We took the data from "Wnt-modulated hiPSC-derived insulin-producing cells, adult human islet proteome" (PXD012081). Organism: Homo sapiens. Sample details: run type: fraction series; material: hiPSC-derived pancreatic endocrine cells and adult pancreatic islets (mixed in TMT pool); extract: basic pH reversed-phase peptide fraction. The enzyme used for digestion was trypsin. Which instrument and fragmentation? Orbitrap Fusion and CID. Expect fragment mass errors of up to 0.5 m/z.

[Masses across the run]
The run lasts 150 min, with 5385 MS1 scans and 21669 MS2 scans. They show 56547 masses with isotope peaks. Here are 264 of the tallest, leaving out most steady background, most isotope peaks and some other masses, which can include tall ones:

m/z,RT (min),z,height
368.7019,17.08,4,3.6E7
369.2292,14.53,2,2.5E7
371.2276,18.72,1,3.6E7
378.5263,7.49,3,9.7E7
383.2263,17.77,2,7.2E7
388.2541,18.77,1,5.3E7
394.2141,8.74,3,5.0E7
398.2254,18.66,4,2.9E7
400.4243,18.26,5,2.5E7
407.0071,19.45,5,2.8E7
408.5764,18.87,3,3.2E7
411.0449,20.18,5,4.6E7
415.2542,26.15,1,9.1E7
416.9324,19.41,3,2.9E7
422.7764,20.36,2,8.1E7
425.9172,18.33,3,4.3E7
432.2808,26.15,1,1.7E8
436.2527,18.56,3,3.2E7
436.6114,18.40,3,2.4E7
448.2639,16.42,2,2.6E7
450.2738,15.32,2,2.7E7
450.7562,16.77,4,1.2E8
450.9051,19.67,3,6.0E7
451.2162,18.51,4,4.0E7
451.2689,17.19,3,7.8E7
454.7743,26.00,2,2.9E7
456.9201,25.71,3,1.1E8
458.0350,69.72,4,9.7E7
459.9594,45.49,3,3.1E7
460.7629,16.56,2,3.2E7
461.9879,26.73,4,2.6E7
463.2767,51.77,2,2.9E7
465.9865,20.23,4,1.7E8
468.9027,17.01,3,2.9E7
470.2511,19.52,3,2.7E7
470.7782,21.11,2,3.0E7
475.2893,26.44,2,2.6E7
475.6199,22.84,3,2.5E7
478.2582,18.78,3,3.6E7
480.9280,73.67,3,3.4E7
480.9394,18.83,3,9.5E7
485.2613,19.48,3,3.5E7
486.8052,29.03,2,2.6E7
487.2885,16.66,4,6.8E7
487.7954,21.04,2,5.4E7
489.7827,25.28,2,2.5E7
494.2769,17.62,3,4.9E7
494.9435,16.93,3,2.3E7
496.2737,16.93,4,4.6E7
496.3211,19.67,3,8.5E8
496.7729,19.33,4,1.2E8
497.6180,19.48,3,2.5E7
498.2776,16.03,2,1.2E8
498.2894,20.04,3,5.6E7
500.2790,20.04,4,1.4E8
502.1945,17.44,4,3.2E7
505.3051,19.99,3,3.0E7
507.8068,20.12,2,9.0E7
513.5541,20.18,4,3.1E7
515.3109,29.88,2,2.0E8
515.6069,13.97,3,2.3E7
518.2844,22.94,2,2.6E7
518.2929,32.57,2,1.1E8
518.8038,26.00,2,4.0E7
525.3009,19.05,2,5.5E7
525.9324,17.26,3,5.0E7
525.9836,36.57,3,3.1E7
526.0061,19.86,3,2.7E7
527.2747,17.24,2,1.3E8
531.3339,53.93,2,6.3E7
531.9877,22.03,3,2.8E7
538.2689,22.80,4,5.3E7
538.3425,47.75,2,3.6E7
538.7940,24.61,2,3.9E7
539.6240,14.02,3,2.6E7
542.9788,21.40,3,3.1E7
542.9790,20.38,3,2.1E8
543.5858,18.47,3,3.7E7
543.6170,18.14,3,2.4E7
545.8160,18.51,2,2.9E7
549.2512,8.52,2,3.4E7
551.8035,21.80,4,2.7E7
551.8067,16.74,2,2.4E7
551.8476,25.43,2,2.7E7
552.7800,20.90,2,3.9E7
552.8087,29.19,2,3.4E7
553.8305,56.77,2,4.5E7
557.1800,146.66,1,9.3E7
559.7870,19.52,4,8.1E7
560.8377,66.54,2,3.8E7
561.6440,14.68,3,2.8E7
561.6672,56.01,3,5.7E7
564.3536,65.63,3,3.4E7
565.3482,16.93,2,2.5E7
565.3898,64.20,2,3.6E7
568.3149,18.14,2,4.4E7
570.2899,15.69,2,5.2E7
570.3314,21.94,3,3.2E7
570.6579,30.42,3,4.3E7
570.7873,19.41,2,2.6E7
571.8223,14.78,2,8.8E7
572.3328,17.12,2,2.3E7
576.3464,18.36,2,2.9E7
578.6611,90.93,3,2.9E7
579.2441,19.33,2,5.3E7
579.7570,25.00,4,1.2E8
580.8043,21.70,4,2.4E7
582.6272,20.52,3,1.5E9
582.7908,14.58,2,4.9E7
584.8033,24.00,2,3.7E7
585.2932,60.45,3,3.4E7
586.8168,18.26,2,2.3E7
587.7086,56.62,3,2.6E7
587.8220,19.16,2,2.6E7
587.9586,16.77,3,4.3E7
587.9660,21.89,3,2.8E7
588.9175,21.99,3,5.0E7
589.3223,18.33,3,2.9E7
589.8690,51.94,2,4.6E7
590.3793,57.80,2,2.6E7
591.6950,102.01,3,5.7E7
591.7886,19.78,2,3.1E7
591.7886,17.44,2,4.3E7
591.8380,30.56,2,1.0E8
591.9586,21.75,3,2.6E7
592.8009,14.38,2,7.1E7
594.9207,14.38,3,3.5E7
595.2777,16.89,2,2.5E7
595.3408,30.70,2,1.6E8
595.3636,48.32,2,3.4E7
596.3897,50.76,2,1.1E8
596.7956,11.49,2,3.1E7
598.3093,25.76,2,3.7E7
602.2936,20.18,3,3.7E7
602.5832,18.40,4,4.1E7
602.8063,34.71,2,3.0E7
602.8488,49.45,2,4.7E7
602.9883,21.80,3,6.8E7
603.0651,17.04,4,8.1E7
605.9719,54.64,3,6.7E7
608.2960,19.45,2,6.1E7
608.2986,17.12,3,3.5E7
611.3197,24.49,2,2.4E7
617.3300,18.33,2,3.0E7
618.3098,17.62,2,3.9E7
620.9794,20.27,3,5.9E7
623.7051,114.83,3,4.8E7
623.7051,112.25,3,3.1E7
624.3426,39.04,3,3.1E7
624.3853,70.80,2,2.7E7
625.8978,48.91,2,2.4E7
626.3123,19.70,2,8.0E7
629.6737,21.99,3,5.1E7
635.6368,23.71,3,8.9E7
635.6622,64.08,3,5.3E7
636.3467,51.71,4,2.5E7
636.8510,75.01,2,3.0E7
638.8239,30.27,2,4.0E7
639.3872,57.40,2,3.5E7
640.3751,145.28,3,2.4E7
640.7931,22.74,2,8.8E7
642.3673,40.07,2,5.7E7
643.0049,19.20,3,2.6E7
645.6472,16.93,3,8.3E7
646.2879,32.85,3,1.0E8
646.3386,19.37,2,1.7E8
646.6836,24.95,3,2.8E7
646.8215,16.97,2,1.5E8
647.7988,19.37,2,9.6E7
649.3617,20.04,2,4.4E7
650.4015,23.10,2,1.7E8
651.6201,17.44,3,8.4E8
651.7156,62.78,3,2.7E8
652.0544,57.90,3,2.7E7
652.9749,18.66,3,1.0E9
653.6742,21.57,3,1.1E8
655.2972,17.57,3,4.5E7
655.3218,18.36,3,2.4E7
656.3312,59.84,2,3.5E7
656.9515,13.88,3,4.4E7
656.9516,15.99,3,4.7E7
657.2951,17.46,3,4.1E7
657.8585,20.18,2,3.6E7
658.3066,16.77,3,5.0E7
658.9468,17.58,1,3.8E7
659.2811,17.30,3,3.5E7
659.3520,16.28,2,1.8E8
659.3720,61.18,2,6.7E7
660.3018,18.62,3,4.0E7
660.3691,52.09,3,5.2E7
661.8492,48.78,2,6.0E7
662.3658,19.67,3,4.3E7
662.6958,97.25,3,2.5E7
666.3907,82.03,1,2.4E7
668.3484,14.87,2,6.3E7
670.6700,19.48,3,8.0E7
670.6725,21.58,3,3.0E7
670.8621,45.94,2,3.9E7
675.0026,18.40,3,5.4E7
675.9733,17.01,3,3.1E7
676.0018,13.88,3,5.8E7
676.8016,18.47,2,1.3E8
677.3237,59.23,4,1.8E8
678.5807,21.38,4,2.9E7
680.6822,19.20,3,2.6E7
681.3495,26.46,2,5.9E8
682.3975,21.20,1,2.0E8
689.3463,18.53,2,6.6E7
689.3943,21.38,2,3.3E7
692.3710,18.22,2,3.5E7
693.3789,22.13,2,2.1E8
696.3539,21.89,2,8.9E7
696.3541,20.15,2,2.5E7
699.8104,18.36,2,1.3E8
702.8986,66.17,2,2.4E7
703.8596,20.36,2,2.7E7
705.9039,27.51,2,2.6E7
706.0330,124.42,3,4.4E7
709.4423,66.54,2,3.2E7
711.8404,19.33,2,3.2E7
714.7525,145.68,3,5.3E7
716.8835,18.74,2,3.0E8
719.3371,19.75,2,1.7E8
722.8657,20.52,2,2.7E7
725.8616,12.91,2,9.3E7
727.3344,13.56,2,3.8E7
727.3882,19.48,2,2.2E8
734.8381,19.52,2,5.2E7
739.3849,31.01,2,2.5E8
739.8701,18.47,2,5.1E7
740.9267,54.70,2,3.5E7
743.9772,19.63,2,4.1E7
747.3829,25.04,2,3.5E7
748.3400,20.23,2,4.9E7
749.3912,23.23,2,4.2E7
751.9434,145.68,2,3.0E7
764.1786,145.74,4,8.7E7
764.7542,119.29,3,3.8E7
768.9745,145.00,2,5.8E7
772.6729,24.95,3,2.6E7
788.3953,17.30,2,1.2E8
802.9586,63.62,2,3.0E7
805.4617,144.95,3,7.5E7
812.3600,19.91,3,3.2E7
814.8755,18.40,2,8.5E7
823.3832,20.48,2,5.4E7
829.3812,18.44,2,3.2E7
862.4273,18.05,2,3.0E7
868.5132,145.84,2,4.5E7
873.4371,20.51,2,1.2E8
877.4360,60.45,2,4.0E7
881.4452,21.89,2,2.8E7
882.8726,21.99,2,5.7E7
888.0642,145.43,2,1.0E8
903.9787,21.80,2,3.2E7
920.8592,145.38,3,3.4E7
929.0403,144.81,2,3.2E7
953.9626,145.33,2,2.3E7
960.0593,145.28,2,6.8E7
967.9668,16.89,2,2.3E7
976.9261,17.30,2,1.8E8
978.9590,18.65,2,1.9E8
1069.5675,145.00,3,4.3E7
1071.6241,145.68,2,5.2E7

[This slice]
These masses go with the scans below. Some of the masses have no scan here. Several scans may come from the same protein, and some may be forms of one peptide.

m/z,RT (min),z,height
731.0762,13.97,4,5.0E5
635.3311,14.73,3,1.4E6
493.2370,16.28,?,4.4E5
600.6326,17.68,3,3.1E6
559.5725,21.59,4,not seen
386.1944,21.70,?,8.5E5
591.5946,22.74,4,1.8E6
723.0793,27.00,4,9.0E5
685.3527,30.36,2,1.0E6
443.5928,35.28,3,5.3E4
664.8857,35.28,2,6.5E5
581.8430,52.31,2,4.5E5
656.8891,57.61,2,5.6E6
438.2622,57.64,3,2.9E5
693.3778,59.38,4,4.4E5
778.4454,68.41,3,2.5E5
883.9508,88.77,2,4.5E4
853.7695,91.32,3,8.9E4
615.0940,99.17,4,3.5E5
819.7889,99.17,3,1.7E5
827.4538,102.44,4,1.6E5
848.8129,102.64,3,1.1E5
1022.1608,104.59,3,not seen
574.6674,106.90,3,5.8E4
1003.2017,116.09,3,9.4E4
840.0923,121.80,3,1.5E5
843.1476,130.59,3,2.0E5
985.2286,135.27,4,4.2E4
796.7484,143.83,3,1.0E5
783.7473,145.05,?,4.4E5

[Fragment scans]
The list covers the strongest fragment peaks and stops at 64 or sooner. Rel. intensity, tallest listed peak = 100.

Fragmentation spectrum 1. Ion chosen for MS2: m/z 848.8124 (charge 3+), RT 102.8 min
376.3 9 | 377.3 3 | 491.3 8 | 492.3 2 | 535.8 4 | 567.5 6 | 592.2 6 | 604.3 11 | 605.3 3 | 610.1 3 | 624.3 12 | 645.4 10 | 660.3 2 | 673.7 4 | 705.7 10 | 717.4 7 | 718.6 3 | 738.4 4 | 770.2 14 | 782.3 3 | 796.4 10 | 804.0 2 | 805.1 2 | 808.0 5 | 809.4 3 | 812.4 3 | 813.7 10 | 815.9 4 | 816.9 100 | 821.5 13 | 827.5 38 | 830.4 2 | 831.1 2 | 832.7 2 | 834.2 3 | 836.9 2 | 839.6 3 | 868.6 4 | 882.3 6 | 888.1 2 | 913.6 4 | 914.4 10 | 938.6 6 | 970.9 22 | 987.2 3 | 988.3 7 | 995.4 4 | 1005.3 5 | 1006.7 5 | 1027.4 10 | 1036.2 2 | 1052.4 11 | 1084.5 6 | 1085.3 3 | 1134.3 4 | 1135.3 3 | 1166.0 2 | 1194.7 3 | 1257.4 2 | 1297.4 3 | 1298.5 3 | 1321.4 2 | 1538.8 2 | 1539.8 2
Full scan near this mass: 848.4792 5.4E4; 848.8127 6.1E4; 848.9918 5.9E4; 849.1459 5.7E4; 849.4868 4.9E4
Peak annotations:
y1 +K[TMT6plex] 376.3
y2 +D 491.3
y3 +I 604.3
y4 +L 717.4
b7^2 624.3
b11^2 914.4
b12^2 +L 970.9
b13^2 +I 1027.4
b14^2 +D 1084.5
y5-18 827.5
b8^2 or y9^2 705.7
b9^2 or y10^2 770.2
y1 M+1 377.3
y2 M+1 492.3
y3 M+1 605.3
Proposed sequence: [TMT6plex]-K[TMT6plex]VTAM[Oxidation]QLYEC[Carbamidomethyl]QLIDK[TMT6plex] picked at isotope +1
P(correct): 65%
Also possible: [TMT6plex]-K[TMT6plex]VTAM[Oxidation]QLYEC[Carbamidomethyl]Q[Deamidated]LIDK[TMT6plex], probability 35%
A deamidated peptide is hard to tell from a heavier isotope of the unmodified one.
Protein: Desmoplakin (DSP, P15924)

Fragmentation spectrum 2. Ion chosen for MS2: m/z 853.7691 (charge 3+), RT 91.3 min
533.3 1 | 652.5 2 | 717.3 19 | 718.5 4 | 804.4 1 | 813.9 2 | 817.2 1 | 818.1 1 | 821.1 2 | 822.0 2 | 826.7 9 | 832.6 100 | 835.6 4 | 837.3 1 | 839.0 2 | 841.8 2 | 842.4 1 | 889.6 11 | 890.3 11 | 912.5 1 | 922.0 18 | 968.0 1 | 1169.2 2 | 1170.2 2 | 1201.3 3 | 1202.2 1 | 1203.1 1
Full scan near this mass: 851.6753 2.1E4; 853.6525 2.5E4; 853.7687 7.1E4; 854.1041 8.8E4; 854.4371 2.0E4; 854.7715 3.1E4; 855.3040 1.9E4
Peak annotations:
y8 832.6
b12^2 922.0
y7 or y11^2 717.3
Proposed sequence: [TMT6plex]-SMIM[Oxidation]FGSQENK[TMT6plex]DPLSASSR
P(correct): 30%
Also possible: [TMT6plex]-SM[Oxidation]IMFGSQENK[TMT6plex]DPLSASSR, probability 25%
The fragments leave the site open.
Protein: E3 ubiquitin-protein ligase UBR5 (UBR5, O95071), if the peptide is right

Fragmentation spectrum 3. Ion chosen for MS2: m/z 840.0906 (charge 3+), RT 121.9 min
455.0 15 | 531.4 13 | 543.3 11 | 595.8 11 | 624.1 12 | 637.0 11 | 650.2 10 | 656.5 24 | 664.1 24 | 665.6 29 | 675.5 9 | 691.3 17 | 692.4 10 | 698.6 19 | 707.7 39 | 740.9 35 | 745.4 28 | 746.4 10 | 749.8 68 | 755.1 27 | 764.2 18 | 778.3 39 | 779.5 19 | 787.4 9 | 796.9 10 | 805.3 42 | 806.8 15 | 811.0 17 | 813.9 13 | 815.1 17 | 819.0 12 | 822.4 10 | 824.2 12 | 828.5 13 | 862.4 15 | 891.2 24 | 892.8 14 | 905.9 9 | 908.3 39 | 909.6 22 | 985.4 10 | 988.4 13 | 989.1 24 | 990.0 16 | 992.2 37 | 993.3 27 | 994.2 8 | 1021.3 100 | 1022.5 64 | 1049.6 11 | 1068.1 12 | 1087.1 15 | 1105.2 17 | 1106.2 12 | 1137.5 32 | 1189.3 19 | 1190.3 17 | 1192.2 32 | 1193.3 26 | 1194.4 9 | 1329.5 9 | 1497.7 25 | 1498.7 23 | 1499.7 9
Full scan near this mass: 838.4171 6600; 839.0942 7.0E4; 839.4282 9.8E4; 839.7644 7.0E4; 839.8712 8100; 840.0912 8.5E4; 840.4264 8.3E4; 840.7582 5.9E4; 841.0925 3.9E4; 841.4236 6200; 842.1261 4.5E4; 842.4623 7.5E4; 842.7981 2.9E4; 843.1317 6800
Peak annotations:
y5 691.3
y6 +S 778.3
y7 +L 891.2
y8 +T 992.2
y9 +L 1105.2
y10 +S 1192.2
y11 +H 1329.5
y11^2 665.6
y13 +PA 1497.7
y13^2 749.8
b4 745.4
b5 +Y 908.3
b6 +I 1021.3
b8 +PA 1189.3
b9^2 +H 664.1
b10^2 +S 707.7
b11^2 +L 764.2
b15-18^2 985.4
y5 M+1 692.4
b4 M+1 746.4
y6 M+1 779.5
y8 M+1 993.3
y9 M+1 1106.2
b8 M+1 1190.3
y10 M+1 1193.3
y13 M+1 1498.7
Proposed sequence: [TMT6plex]-C[Carbamidomethyl]LQNYIPAHSLTLSC[Carbamidomethyl]PVC[Carbamidomethyl]R
P(correct): 99%
Protein: Tripartite motif-containing protein 2 (TRIM2, Q9C040)

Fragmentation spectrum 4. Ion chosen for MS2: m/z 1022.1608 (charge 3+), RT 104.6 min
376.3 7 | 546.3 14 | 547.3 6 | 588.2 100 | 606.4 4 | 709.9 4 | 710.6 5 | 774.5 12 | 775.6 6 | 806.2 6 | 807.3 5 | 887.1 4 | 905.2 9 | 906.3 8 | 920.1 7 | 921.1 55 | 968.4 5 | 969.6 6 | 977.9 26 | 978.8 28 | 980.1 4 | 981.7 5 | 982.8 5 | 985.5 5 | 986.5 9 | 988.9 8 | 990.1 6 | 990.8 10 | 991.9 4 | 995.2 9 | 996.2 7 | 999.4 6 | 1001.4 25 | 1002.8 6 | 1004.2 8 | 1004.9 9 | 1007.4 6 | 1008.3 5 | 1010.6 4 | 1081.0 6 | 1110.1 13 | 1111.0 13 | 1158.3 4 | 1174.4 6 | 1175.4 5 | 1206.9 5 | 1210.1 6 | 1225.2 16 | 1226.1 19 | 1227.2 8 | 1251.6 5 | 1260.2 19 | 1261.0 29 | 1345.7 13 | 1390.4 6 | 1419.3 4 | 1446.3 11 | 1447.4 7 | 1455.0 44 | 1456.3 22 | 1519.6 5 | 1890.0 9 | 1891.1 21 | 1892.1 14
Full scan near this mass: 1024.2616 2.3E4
Peak annotations:
y5 806.2
y6 +V 905.2
y8 +IR 1174.4
y10^2 +ED 709.9
y11^2 +E 774.5
y13^2 +YE 920.1
y14^2 +D 977.9
y19^2 1260.2
y21^2 +GD 1345.7
b4 546.3
b8 995.2
b9 +D 1110.1
b10 +D 1225.2
y8^2 or y3-18 588.2
y22-17^3 or y22-18^3 921.1
b4 M+1 547.3
b8 M+1 996.2
y8 M+1 1175.4
Proposed sequence: [TMT6plex]-GSGDTSNFDDYEEEDIRVSITEK[TMT6plex]
P(correct): 99%
Protein: cAMP-dependent protein kinase catalytic subunit beta (PRKACB, P22694)

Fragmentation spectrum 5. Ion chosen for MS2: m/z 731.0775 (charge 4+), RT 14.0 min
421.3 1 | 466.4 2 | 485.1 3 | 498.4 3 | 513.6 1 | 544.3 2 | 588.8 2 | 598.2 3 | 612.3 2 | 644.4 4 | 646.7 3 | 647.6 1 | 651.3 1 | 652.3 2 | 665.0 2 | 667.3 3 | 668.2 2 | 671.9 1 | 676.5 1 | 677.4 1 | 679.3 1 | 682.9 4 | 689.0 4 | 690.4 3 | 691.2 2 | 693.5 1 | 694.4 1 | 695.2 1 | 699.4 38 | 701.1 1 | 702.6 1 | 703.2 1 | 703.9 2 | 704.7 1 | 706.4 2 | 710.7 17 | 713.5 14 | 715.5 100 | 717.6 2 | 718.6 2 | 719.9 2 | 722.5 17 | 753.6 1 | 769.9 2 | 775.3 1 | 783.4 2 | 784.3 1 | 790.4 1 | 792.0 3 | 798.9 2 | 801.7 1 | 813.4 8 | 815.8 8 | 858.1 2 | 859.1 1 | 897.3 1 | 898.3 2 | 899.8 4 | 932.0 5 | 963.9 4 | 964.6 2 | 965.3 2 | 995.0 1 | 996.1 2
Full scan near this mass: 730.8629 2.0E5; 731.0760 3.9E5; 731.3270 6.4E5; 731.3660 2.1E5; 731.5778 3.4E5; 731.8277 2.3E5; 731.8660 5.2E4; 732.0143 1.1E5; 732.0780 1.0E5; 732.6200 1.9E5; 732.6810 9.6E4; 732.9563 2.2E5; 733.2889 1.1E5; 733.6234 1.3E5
Peak annotations:
y7^2 498.4
b6 715.5
b13^2 815.8
b16^2 +PAE 963.9
b20^3 813.4
Proposed sequence: [TMT6plex]-AAASGQPRPEM[Oxidation]QC[Carbamidomethyl]PAEHEEDM[Oxidation]YR
P(correct): 90%
Protein: Ubiquitin thioesterase otulin (OTULIN, Q96BN8)

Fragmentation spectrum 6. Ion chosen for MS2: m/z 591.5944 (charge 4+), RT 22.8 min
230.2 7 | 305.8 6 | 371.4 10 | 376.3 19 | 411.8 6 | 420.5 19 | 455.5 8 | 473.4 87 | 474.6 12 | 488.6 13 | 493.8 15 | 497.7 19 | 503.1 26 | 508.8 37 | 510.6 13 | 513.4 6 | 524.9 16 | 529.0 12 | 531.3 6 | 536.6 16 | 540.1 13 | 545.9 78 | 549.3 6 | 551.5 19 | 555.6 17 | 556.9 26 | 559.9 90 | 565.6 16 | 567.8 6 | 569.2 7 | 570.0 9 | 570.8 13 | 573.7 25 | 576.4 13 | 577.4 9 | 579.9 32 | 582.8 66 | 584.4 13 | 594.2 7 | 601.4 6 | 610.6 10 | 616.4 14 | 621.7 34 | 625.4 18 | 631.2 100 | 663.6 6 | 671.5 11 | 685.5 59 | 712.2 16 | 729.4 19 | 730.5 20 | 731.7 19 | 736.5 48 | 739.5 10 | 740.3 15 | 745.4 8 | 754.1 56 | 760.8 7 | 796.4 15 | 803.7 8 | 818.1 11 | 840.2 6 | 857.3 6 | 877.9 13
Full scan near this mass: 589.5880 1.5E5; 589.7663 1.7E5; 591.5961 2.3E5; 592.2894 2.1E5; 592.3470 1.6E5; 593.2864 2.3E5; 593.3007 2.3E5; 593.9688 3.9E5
Peak annotations:
y1 +K[TMT6plex] 376.3
y2 +P 473.4
y3 +Q 601.4
y4 +Q 729.4
b3^2 +[TMT6plex]-GPK[TMT6plex] 371.4
b6^2 +PAF 529.0
b8^2 +GQ 621.7
b9^2 +Q 685.5
b10^2 +H 754.1
b11^2 +Q 818.1
b11^3 545.9
b13^3 +QQ 631.2
y3-17 584.4
y2 M+1 474.6
Proposed sequence: [TMT6plex]-GPK[TMT6plex]PAFGQQHQQQPK[TMT6plex]
P(correct): 99%
Protein: YLP motif-containing protein 1 (YLPM1, P49750)

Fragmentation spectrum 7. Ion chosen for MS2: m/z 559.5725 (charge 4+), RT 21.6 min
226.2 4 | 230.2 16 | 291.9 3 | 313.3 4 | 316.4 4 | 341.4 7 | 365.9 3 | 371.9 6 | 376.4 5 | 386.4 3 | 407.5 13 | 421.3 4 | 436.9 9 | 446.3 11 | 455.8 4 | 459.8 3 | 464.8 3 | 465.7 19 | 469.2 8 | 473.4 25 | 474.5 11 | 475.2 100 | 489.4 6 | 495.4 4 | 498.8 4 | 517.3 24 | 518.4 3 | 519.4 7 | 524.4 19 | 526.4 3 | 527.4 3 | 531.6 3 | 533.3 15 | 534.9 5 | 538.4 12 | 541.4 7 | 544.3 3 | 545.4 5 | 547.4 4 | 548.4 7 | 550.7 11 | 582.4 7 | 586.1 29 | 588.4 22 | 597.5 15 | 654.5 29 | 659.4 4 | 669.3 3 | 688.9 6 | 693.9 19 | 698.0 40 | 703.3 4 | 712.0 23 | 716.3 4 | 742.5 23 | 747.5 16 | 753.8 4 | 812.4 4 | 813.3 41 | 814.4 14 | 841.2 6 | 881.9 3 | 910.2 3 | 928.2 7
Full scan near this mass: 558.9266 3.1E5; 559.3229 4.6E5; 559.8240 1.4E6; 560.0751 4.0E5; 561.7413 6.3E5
Peak annotations:
y1 +K[TMT6plex] 376.4
y2 +P 473.4
y4 +GE 659.4
y6^2 +PG 407.5
y7^2 +K[TMT6plex] 586.1
y8^2 +H 654.5
y8^3 436.9
y9^2 +S 698.0
y9^3 465.7
y10^2 +V 747.5
y13^3 +APQ 597.5
b2 +[TMT6plex]-TD 446.3
b3 +A 517.3
b5 +PQ 742.5
b8^2 +VSH 533.3
b9^2 +K[TMT6plex] 712.0
b9^3 475.2
b13^3 588.4
b8-18^2 524.4
a3 489.4
y2 M+1 474.5
b3 M+1 518.4
Proposed sequence: [TMT6plex]-TDAPQVSHK[TMT6plex]PGGEPK[TMT6plex]
P(correct): 99%
Protein: Cytoplasmic dynein 1 heavy chain 1 (DYNC1H1, Q14204)

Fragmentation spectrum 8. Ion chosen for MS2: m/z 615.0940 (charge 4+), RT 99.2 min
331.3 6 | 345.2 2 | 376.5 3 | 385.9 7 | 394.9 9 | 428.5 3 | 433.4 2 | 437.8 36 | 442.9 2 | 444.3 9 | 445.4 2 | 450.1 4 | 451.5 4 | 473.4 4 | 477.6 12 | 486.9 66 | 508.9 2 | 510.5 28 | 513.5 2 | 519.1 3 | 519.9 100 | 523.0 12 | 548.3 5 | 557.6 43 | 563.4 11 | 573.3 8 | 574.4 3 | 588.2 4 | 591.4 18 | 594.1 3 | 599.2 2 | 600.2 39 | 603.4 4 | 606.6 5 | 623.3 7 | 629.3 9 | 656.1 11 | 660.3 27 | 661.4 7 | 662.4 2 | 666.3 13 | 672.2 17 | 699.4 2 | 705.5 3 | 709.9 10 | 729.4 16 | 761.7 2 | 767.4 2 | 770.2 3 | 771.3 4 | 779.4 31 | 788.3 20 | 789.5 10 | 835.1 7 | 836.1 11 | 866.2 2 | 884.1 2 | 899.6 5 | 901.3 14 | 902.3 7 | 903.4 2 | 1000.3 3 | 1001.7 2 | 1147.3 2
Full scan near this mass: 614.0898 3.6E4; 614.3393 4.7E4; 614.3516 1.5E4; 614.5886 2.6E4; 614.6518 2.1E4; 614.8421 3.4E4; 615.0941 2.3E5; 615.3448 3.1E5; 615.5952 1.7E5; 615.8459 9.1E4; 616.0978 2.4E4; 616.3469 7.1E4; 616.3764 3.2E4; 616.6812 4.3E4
Peak annotations:
y3 +GVR 331.3
y4 +L 444.3
y5 +E 573.3
y6 +S 660.3
y7 +Q 788.3
y7^2 394.9
y8 +L 901.3
y8^2 451.5
b3 +[TMT6plex]-DQD 588.2
b5^2 +K[TMT6plex]V 523.0
b6^2 +H 591.4
b7^2 +E 656.1
b8^2 +F 729.4
b8^3 486.9
b9^2 +V 779.4
b9^3 519.9
b10^3 +L 557.6
b11^2 +Q 899.6
b11^3 600.2
b12^3 +S 629.3
b13^3 +E 672.2
b14^3 +L 709.9
y7-17 771.3
y4 M+1 445.4
y6 M+1 661.4
y8 M+1 902.3
Proposed sequence: [TMT6plex]-DQDK[TMT6plex]VHEFVLQSELGVR
P(correct): 99%
Protein: Leucine--tRNA ligase, mitochondrial (LARS2, Q15031)

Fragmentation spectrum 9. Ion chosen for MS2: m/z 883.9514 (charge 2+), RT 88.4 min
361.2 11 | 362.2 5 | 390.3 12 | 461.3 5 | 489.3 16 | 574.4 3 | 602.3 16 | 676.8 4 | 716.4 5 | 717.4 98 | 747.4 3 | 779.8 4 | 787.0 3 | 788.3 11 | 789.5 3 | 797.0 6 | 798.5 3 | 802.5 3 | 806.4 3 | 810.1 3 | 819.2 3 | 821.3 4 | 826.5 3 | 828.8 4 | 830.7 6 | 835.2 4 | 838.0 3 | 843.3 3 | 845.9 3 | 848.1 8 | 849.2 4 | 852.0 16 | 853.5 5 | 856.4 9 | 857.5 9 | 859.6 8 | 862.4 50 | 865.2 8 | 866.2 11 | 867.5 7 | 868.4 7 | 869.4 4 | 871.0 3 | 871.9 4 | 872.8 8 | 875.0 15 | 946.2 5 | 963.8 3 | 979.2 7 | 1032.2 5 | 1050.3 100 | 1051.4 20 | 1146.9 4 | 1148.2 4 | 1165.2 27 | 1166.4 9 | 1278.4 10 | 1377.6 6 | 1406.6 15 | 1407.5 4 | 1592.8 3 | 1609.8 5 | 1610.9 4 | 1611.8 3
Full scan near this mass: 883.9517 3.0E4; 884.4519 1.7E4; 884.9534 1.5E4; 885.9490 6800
Peak annotations:
y3 +SVR 361.2
y7 821.3
y10 +ATG 1050.3
y11 +N[Deamidated] 1165.2
y12 +I 1278.4
y13 +V 1377.6
b1 +[TMT6plex]-C[Carbamidomethyl] 390.3
b2 +V 489.3
b3 +I 602.3
b4 +N[Deamidated] 717.4
b5 +A 788.3
b7 +TG 946.2
b11 1406.6
b13 +SV 1592.8
a2 461.3
precursor-18^2 875.0
b5 M+1 789.5
y10 M+1 1051.4
y11 M+1 1166.4
b11 M+1 1407.5
Proposed sequence: [TMT6plex]-C[Carbamidomethyl]VIN[Deamidated]ATGPFTDSVR
P(correct): 98%
Protein: Glycerol-3-phosphate dehydrogenase, mitochondrial (GPD2, P43304)

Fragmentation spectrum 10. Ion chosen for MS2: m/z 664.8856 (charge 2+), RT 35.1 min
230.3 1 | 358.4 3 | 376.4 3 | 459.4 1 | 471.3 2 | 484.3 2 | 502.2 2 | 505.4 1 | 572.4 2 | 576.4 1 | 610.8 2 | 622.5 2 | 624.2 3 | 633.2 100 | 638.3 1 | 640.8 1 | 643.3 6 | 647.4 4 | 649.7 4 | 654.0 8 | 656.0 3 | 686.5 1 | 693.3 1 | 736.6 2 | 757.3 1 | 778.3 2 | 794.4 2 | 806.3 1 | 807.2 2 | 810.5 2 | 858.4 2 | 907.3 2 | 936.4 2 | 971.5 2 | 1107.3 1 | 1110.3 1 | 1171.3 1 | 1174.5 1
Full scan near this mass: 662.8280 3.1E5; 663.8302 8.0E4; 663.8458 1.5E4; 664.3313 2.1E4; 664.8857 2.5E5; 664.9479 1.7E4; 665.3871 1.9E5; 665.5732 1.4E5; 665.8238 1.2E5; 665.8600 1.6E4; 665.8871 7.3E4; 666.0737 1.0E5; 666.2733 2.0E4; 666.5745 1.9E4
Peak annotations:
y1 +K[TMT6plex] 376.4
y5 858.4
y6 +L 971.5
b2 +[TMT6plex]-QL 471.3
b4 +TA 643.3
b6-17 936.4
precursor-18^2 656.0
Proposed sequence: [TMT6plex]-QLTAYM[Oxidation]K[TMT6plex]
P(correct): 90%
Protein: Cytoplasmic dynein 1 heavy chain 1 (DYNC1H1, Q14204)

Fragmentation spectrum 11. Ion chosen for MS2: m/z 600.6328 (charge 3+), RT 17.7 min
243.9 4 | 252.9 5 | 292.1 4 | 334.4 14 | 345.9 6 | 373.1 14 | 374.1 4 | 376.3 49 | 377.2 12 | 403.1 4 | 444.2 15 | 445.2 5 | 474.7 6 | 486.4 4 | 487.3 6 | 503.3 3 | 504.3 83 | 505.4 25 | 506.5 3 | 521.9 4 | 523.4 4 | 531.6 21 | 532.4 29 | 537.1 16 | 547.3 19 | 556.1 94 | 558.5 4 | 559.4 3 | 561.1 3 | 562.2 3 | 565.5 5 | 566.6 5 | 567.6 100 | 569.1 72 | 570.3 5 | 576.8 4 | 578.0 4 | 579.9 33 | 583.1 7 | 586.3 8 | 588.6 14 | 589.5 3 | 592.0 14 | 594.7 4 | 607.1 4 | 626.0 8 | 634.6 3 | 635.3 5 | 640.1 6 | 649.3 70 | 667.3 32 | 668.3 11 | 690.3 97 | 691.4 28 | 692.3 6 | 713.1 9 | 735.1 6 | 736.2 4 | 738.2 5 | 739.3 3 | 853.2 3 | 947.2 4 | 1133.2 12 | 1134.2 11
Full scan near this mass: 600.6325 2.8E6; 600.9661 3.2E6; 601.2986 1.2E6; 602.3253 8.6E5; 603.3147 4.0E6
Peak annotations:
y1 +K[TMT6plex] 376.3
y2 +Q 504.3
y3 +Y 667.3
y3^2 334.4
y7^2 556.1
b4 690.3
b7^2 +PC[Carbamidomethyl]D 531.6
b8^2 +A 567.6
b10^2 or y10-18^2 713.1
y1 M+1 377.2
y2 M+1 505.4
y3 M+1 668.3
b4 M+1 691.4
Proposed sequence: [TMT6plex]-QM[Oxidation]GQPC[Carbamidomethyl]DAYQK[TMT6plex]
P(correct): 99%
Protein: Desmoplakin (DSP, P15924)

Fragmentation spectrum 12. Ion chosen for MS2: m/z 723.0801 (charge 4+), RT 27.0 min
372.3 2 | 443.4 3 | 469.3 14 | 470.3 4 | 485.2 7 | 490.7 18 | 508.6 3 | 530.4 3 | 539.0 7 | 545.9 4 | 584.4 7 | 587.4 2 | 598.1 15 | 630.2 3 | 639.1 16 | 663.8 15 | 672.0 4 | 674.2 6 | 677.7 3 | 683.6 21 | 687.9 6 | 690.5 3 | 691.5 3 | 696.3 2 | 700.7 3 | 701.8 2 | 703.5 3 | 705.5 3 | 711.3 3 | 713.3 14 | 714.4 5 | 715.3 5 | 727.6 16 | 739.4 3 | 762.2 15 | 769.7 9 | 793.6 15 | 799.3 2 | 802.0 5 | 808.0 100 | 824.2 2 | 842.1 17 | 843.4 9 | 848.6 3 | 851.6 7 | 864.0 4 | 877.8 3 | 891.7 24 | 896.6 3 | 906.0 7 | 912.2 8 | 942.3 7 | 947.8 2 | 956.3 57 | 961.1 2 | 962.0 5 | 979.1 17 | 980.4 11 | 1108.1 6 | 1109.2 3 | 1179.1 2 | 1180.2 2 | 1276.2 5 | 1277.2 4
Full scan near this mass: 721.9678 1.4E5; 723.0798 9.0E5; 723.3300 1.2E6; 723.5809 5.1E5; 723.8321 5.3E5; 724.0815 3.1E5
Peak annotations:
y3 +MYR 469.3
y4 +D 584.4
y5 +E 713.3
y6 +E 842.1
y7 +H 979.1
y7^2 490.7
y10^2 +PAE 639.1
y13^2 +MQC[Carbamidomethyl] 848.6
b2 +[TMT6plex]-AA 372.3
b3 +A 443.4
b4 +S 530.4
b5 +G 587.4
b10^2 598.1
b11^2 +M 663.8
b12^2 +Q 727.6
b15^2 +C[Carbamidomethyl]PA 891.7
b16^2 +E 956.3
b17^3 +H 683.6
b19^3 +EE 769.7
y5-17 696.3
y3 M+1 470.3
y5 M+1 714.4
Proposed sequence: [TMT6plex]-AAASGQPRPEMQC[Carbamidomethyl]PAEHEEDMYR
P(correct): 99%
Protein: Ubiquitin thioesterase otulin (OTULIN, Q96BN8)

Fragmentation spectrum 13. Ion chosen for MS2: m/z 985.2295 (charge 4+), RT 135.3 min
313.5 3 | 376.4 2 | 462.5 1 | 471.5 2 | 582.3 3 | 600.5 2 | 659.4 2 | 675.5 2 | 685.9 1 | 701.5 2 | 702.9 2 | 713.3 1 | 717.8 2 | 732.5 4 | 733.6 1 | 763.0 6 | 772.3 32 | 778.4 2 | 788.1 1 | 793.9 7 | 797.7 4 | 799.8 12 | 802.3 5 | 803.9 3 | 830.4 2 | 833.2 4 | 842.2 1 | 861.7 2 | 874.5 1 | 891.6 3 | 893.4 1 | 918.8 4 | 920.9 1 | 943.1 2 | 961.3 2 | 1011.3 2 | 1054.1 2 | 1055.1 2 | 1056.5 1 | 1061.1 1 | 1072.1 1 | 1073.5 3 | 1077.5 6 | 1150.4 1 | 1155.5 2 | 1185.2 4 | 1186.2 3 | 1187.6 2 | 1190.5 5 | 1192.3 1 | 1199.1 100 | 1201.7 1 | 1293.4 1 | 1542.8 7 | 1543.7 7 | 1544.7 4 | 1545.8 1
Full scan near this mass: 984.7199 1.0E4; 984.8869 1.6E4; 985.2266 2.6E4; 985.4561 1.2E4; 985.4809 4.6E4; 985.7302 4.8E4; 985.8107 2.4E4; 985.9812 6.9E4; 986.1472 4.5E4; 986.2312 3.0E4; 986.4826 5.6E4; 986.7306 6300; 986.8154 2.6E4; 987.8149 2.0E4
Peak annotations:
y1 +K[TMT6plex] 376.4
y4 +GNQ 675.5
y5 +G 732.5
y17^2 802.3
y25^3 799.8
b4 582.3
b5 +M 713.3
b10 1542.8
b10^2 772.3
y5 M+1 733.6
b10 M+1 1543.7
Proposed sequence: [Acetyl]-MYNMMETELK[TMT6plex]PPGPQQTSGGGGGNSTAAAAGGNQK[TMT6plex]
P(correct): 99%
Protein: Transcription factor SOX-2 (SOX2, P48431)

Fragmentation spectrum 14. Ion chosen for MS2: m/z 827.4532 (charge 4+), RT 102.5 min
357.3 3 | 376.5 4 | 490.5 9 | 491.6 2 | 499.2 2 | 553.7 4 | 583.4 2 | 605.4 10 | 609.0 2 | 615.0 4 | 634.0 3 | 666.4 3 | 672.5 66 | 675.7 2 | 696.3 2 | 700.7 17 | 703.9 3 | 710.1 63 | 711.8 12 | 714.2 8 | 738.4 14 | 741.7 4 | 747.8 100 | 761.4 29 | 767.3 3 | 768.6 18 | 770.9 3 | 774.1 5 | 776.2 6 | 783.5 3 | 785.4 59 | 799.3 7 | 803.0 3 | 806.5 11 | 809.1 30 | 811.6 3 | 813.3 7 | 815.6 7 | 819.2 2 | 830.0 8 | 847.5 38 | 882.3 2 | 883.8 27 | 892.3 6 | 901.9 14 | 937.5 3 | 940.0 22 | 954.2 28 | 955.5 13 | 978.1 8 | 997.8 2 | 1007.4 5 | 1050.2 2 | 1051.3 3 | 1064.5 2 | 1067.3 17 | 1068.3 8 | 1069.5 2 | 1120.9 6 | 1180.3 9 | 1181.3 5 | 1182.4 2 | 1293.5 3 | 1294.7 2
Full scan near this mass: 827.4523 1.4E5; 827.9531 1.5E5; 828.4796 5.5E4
Peak annotations:
y1 +K[TMT6plex] 376.5
y2 +N 490.5
y3 +D 605.4
y4 +Y 768.6
y5 +D 883.8
y6 +A 954.2
b12^2 711.8
b13^2 +V 761.4
b18^3 672.5
b19^3 +I 710.1
b20^2 +I 1120.9
b20^3 747.8
b21^3 +I 785.4
b22^3 +A 809.1
b23^3 +D 847.5
b24^3 +Y 901.9
b25^3 +D 940.0
b26^3 +N 978.1
y6-17 937.5
y2 M+1 491.6
Proposed sequence: [TMT6plex]-SPGQLQRPTGVAVHPSGDIIIADYDNK[TMT6plex]
P(correct): 99%
Protein: Tripartite motif-containing protein 2 (TRIM2, Q9C040)

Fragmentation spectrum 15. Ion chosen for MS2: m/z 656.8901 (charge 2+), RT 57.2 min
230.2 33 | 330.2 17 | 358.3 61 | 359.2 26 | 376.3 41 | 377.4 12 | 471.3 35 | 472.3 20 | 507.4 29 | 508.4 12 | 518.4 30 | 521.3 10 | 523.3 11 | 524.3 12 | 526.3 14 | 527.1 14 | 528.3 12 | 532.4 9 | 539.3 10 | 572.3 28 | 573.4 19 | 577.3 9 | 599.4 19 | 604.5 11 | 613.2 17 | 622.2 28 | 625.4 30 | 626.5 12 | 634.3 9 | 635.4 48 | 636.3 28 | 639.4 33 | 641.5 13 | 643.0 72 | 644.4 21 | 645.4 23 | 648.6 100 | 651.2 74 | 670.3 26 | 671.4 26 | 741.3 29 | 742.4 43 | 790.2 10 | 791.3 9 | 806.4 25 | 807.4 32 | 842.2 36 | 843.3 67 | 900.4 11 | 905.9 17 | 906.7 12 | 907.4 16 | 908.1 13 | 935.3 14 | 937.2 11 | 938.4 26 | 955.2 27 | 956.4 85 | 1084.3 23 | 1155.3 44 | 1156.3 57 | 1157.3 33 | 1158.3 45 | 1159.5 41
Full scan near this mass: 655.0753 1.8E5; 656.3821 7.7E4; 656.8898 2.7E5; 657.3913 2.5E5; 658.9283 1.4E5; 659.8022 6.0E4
Relative to scan 10, this peptide measures about 15.99 Da lighter. The peaks in common include that scan's b2 and y1. Moved by the same mass: that scan's y5 to 842.2.
Peak annotations:
y1 +K[TMT6plex] 376.3
y2 +M 507.4
y3 +Y 670.3
y4 +A 741.3
y5 +T 842.2
b2 +[TMT6plex]-QL 471.3
b3 +T 572.3
b5 +AY 806.4
b4-18 625.4
a1 330.2
b1 or y1-18 358.3
y1 M+1 377.4
y2 M+1 508.4
b4-18 M+1 626.5
Proposed sequence: [TMT6plex]-QLTAYMK[TMT6plex]
P(correct): 99%
Protein: Cytoplasmic dynein 1 heavy chain 1 (DYNC1H1, Q14204)

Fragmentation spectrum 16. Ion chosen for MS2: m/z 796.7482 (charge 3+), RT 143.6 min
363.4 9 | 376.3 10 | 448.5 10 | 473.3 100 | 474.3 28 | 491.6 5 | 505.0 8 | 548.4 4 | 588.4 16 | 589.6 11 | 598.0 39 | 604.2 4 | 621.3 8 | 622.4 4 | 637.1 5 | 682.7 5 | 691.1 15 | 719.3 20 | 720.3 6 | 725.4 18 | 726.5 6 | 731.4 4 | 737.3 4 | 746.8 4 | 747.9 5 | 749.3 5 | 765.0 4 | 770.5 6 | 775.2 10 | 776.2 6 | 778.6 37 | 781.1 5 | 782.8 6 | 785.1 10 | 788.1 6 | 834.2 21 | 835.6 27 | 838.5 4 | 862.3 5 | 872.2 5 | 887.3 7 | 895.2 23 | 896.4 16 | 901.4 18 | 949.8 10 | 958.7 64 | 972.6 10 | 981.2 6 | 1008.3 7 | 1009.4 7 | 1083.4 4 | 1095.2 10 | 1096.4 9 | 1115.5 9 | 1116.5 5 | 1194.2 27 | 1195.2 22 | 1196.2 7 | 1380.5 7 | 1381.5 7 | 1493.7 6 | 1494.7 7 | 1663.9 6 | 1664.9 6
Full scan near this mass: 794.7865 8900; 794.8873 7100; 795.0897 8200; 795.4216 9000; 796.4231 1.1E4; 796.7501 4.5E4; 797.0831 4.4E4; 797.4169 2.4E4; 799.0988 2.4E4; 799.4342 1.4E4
Peak annotations:
y1 +K[TMT6plex] 376.3
y2 +P 473.3
y3 +D 588.4
y4 +H 725.4
y4^2 363.4
y5 +L 838.5
y6 +G 895.2
y6^2 448.5
y7^2 +I 505.0
y12^2 835.6
b4 604.2
b5 +D 719.3
b6 +D 834.2
b7 +F 981.2
b8 +N 1095.2
b8^2 548.4
b10 +VW 1380.5
b10^2 691.1
b11 +I 1493.7
b13 +GL 1663.9
b14^2 +H 901.4
b15^2 +D 958.7
y8^2 or b9^2 598.0
b15-18^2 or b15-17^2 949.8
y2 M+1 474.3
b5 M+1 720.3
y4 M+1 726.5
y6 M+1 896.4
b10 M+1 1381.5
b13 M+1 1664.9
Proposed sequence: [TMT6plex]-ESGTDDFNVWIGLHDPK[TMT6plex]
P(correct): 99%
Protein: Lithostathine-1-alpha (REG1A, P05451)

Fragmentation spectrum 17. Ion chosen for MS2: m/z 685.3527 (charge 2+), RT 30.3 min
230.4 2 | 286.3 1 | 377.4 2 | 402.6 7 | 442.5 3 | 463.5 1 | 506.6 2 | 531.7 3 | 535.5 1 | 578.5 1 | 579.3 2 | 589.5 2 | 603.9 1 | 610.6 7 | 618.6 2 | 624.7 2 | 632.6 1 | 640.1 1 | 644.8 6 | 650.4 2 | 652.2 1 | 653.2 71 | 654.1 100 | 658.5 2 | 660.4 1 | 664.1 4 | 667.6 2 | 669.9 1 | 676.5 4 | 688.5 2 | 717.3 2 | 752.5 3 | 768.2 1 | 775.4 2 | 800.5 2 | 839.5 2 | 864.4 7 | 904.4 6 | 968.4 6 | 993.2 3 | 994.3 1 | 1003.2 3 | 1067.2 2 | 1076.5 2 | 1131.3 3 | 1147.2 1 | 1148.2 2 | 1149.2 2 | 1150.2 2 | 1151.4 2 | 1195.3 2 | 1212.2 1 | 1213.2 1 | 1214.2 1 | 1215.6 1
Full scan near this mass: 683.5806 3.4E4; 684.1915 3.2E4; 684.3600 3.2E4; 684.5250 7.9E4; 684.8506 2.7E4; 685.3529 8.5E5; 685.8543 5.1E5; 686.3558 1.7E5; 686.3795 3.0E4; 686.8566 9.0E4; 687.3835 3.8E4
Peak annotations:
y7 864.4
b3 +[TMT6plex]-M[Oxidation]EF 653.2
b4 +V 752.5
b5 +S 839.5
b6 +E 968.4
precursor-18^2 676.5
Proposed sequence: [TMT6plex]-M[Oxidation]EFVSEVQR
P(correct): 99%
Protein: Small ribosomal subunit protein mS26 (MRPS26, Q9BYN8)

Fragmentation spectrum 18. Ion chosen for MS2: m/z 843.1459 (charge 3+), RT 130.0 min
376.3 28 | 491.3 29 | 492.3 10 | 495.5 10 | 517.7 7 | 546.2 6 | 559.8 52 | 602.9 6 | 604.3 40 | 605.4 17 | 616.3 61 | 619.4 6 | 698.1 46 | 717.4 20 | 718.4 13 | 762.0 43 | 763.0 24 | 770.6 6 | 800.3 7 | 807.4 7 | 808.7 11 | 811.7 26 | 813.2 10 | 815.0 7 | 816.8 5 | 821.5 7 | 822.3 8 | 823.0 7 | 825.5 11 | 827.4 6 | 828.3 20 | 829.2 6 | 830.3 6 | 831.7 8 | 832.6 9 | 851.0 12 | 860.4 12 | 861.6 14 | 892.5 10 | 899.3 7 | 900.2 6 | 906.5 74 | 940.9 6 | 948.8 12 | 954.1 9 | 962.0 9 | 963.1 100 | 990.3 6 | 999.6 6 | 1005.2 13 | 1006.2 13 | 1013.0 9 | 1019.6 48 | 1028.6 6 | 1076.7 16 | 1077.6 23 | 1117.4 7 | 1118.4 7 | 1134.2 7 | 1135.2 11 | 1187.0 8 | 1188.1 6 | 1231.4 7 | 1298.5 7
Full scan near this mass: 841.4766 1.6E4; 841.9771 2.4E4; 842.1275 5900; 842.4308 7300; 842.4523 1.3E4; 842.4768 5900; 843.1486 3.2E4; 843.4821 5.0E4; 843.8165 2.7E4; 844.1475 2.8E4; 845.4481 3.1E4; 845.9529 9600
Peak annotations:
y1 +K[TMT6plex] 376.3
y2 +D 491.3
y3 +I 604.3
y4 +L 717.4
b5^2 495.5
b6^2 +Q 559.8
b7^2 +L 616.3
b9^2 +YE 762.0
b14^2 1076.7
y2 M+1 492.3
y3 M+1 605.4
Proposed sequence: [TMT6plex]-K[TMT6plex]VTAMQLYEC[Carbamidomethyl]QLIDK[TMT6plex]
P(correct): 99%
Protein: Desmoplakin (DSP, P15924)

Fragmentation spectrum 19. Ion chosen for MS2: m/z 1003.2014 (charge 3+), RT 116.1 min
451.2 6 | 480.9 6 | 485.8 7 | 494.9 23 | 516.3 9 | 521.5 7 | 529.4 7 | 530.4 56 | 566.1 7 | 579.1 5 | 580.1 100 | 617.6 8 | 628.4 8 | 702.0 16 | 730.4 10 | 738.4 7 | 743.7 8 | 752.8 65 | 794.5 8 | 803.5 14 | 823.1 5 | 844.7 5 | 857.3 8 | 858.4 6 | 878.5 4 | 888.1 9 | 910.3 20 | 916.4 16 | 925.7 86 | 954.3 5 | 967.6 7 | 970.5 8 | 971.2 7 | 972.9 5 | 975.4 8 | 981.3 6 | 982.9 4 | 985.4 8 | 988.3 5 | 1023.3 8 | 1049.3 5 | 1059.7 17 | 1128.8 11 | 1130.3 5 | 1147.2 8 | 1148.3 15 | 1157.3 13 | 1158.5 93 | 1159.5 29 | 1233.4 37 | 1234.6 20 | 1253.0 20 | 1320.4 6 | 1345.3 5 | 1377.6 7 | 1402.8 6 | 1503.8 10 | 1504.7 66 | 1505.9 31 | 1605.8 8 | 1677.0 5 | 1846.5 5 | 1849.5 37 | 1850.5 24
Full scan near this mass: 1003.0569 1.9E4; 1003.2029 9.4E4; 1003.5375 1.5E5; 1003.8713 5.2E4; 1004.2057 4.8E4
Peak annotations:
y7 823.1
y8 +S 910.3
y9 +L 1023.3
y11 +PL 1233.4
y11^2 617.6
y12 +S 1320.4
y14 +PS 1504.7
y14^2 752.8
y15 +T 1605.8
y15^2 803.5
y17^2 +PF 925.7
b5^2 451.2
b6^2 +S 494.9
b7 +A 1059.7
b7^2 530.4
b8 +V 1158.5
b8^2 580.1
b9^2 +P 628.4
b10 +F 1402.8
b10^2 702.0
b11 +T 1503.8
b13^2 +PS 844.7
b14^2 +S 888.1
b22^2 1345.3
y15-18^2 794.5
y17-18^2 916.4
b6-18 970.5
b8 M+1 1159.5
y11 M+1 1234.6
y14 M+1 1505.9
Proposed sequence: [TMT6plex]-K[TMT6plex]GVSASAVPFTPSSPLLSC[Carbamidomethyl]SQEGSR
P(correct): 99%
Protein: ARF GTPase-activating protein GIT1 (GIT1, Q9Y2X7)

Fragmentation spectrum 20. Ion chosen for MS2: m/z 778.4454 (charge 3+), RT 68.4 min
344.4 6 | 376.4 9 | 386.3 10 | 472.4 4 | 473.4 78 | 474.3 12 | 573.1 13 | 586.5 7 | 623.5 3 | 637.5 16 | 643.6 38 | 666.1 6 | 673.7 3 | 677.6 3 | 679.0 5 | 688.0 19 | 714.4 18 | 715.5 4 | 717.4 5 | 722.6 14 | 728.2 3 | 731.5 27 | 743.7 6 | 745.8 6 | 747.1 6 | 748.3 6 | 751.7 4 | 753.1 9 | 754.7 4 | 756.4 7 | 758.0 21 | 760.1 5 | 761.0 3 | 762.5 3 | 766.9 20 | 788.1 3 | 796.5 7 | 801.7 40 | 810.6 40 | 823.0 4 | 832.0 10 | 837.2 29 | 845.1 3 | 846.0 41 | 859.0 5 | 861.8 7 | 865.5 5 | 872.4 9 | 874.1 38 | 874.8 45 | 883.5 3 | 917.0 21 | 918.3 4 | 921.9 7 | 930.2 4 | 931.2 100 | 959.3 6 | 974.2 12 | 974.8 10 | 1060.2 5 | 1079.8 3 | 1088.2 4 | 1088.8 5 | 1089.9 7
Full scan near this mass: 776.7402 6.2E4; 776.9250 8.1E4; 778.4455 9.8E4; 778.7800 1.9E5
Peak annotations:
y1 +K[TMT6plex] 376.4
y2 +P 473.4
y3 +L 586.5
y4 +G 643.6
y5 +A 714.4
y6 +S 801.7
y7 +A 872.4
y18^2 974.8
b1 +[TMT6plex]-R 386.3
b4 +PPP 677.6
b6 +AL 861.8
b9^2 +GPE 573.1
b10^2 +E 637.5
b11^2 +T 688.0
b13^2 +SA 766.9
b14^2 +S 810.6
b15^2 +A 846.0
b16^2 +G 874.8
b17^2 +L 931.2
b12-18^2 722.6
b13-18^2 758.0
b15-18^2 837.2
b12^2 or b5-17 731.5
y2 M+1 474.3
y5 M+1 715.5
Proposed sequence: [TMT6plex]-RPPPALGPEETSASAGLPK[TMT6plex]
P(correct): 99%
Protein: Protein SET (SET, Q01105)

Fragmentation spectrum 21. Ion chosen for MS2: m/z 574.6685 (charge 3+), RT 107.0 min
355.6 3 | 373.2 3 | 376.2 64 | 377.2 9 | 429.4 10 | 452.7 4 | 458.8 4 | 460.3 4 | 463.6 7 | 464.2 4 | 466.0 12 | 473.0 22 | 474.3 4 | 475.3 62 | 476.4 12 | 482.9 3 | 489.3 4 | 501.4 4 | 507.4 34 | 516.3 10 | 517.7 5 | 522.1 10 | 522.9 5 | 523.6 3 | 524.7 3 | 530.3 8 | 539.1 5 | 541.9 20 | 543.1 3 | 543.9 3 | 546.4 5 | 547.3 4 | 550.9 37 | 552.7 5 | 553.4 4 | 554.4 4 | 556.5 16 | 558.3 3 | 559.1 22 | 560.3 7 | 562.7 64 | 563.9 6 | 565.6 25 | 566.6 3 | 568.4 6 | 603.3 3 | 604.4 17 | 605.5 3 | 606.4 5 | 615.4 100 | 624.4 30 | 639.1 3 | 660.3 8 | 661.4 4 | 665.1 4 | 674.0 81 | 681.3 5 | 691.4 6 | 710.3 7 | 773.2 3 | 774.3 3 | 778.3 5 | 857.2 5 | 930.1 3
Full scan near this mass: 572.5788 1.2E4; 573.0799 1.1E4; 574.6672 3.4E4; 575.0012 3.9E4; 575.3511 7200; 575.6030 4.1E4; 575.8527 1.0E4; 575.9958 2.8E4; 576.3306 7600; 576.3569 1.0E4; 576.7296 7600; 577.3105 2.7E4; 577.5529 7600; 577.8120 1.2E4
Peak annotations:
y1 +K[TMT6plex] 376.2
y2 +V 475.3
y3 +E 604.4
y4 +S 691.4
b4 568.4
b7^2 +AAF 429.4
b8^2 +S 473.0
b9^2 +S 516.3
b11^2 +SE 624.4
b12^2 +V 674.0
b10-18^2 550.9
b11-18^2 615.4
y1 M+1 377.2
y2 M+1 476.4
y3 M+1 605.5
Proposed sequence: [TMT6plex]-GPLAAAFSSSEVK[TMT6plex]
P(correct): 99%
Protein: Centromere/kinetochore protein zw10 homolog (ZW10, O43264)

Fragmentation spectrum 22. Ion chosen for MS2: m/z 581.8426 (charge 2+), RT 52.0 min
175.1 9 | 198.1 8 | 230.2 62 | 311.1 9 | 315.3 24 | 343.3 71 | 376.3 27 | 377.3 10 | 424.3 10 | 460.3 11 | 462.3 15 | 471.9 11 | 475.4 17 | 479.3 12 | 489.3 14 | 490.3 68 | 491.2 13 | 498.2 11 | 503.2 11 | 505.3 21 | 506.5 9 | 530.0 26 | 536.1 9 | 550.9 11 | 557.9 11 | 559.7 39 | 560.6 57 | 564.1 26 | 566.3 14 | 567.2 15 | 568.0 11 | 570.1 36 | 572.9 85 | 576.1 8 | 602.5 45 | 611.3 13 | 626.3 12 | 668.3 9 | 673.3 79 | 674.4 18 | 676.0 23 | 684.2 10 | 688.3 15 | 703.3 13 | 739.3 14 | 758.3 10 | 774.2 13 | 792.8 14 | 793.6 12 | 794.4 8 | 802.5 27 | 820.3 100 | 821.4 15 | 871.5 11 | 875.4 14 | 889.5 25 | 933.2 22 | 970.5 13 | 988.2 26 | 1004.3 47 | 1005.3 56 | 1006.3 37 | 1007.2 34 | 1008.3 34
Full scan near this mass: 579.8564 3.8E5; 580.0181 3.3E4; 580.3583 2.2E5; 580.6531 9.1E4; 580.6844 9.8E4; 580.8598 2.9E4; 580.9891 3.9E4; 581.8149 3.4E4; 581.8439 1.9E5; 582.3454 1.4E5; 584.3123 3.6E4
Peak annotations:
y1 +R 175.1
y5 475.4
y6 +T 576.1
y7 +P 673.3
y8 +F 820.3
b1 +[TMT6plex]-L 343.3
b2 +F 490.3
b4 +PT 688.3
b6 +GG 802.5
b7 +S 889.5
b7-18 871.5
b8-18 970.5
a1 315.3
a2 462.3
precursor-18^2 572.9
b2 M+1 491.2
y7 M+1 674.4
y8 M+1 821.4
Proposed sequence: [TMT6plex]-LFPTGGSVR
P(correct): 99%
Protein: Laminin subunit alpha-5 (LAMA5, O15230)

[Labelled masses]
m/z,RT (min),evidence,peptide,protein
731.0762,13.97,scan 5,[TMT6plex]-AAASGQPRPEM[Oxidation]QC[Carbamidomethyl]PAEHEEDM[Oxidation]YR,OTULIN
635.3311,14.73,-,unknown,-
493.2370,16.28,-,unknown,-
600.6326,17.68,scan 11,[TMT6plex]-QM[Oxidation]GQPC[Carbamidomethyl]DAYQK[TMT6plex],DSP
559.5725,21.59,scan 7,[TMT6plex]-TDAPQVSHK[TMT6plex]PGGEPK[TMT6plex],DYNC1H1
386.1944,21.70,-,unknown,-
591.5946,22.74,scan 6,[TMT6plex]-GPK[TMT6plex]PAFGQQHQQQPK[TMT6plex],YLPM1
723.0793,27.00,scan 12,[TMT6plex]-AAASGQPRPEMQC[Carbamidomethyl]PAEHEEDMYR,OTULIN
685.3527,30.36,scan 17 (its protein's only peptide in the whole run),[TMT6plex]-M[Oxidation]EFVSEVQR,MRPS26 (rests on one peptide)
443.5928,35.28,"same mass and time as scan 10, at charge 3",[TMT6plex]-QLTAYM[Oxidation]K[TMT6plex],DYNC1H1
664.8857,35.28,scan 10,[TMT6plex]-QLTAYM[Oxidation]K[TMT6plex],DYNC1H1
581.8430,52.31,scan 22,[TMT6plex]-LFPTGGSVR,LAMA5
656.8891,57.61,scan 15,[TMT6plex]-QLTAYMK[TMT6plex],DYNC1H1
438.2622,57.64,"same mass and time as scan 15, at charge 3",[TMT6plex]-QLTAYMK[TMT6plex],DYNC1H1
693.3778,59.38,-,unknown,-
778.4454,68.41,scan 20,[TMT6plex]-RPPPALGPEETSASAGLPK[TMT6plex],SET
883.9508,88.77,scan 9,[TMT6plex]-C[Carbamidomethyl]VIN[Deamidated]ATGPFTDSVR,GPD2
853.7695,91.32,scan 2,[TMT6plex]-SMIM[Oxidation]FGSQENK[TMT6plex]DPLSASSR (only a guess),"UBR5, if the peptide is right"
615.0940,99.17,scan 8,[TMT6plex]-DQDK[TMT6plex]VHEFVLQSELGVR,LARS2
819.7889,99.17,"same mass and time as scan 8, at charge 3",[TMT6plex]-DQDK[TMT6plex]VHEFVLQSELGVR,LARS2
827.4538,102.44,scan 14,[TMT6plex]-SPGQLQRPTGVAVHPSGDIIIADYDNK[TMT6plex],TRIM2
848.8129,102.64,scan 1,[TMT6plex]-K[TMT6plex]VTAM[Oxidation]QLYEC[Carbamidomethyl]QLIDK[TMT6plex] picked at isotope +1 (uncertain),DSP
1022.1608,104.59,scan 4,[TMT6plex]-GSGDTSNFDDYEEEDIRVSITEK[TMT6plex],PRKACB
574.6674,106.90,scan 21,[TMT6plex]-GPLAAAFSSSEVK[TMT6plex],ZW10
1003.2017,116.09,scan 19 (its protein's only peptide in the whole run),[TMT6plex]-K[TMT6plex]GVSASAVPFTPSSPLLSC[Carbamidomethyl]SQEGSR,GIT1 (rests on one peptide)
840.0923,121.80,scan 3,[TMT6plex]-C[Carbamidomethyl]LQNYIPAHSLTLSC[Carbamidomethyl]PVC[Carbamidomethyl]R,TRIM2
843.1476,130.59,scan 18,[TMT6plex]-K[TMT6plex]VTAMQLYEC[Carbamidomethyl]QLIDK[TMT6plex],DSP
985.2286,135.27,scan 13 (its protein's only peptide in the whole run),[Acetyl]-MYNMMETELK[TMT6plex]PPGPQQTSGGGGGNSTAAAAGGNQK[TMT6plex],SOX2 (rests on one peptide)
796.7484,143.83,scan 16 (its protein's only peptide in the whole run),[TMT6plex]-ESGTDDFNVWIGLHDPK[TMT6plex],REG1A (rests on one peptide)
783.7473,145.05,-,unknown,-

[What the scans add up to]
- Scans 1, 11 and 18: 2 peptides of Desmoplakin (DSP, P15924). These scans cover residues 130-140 and 1974-1988 of its 2871 residues.
- Scans 3 and 14: 2 peptides of Tripartite motif-containing protein 2 (TRIM2, Q9C040). These scans cover residues 46-64 and 529-555 of its 744 residues.
- Scans 7, 10 and 15: 2 peptides of Cytoplasmic dynein 1 heavy chain 1 (DYNC1H1, Q14204). These scans cover residues 657-663 and 940-954 of its 4646 residues.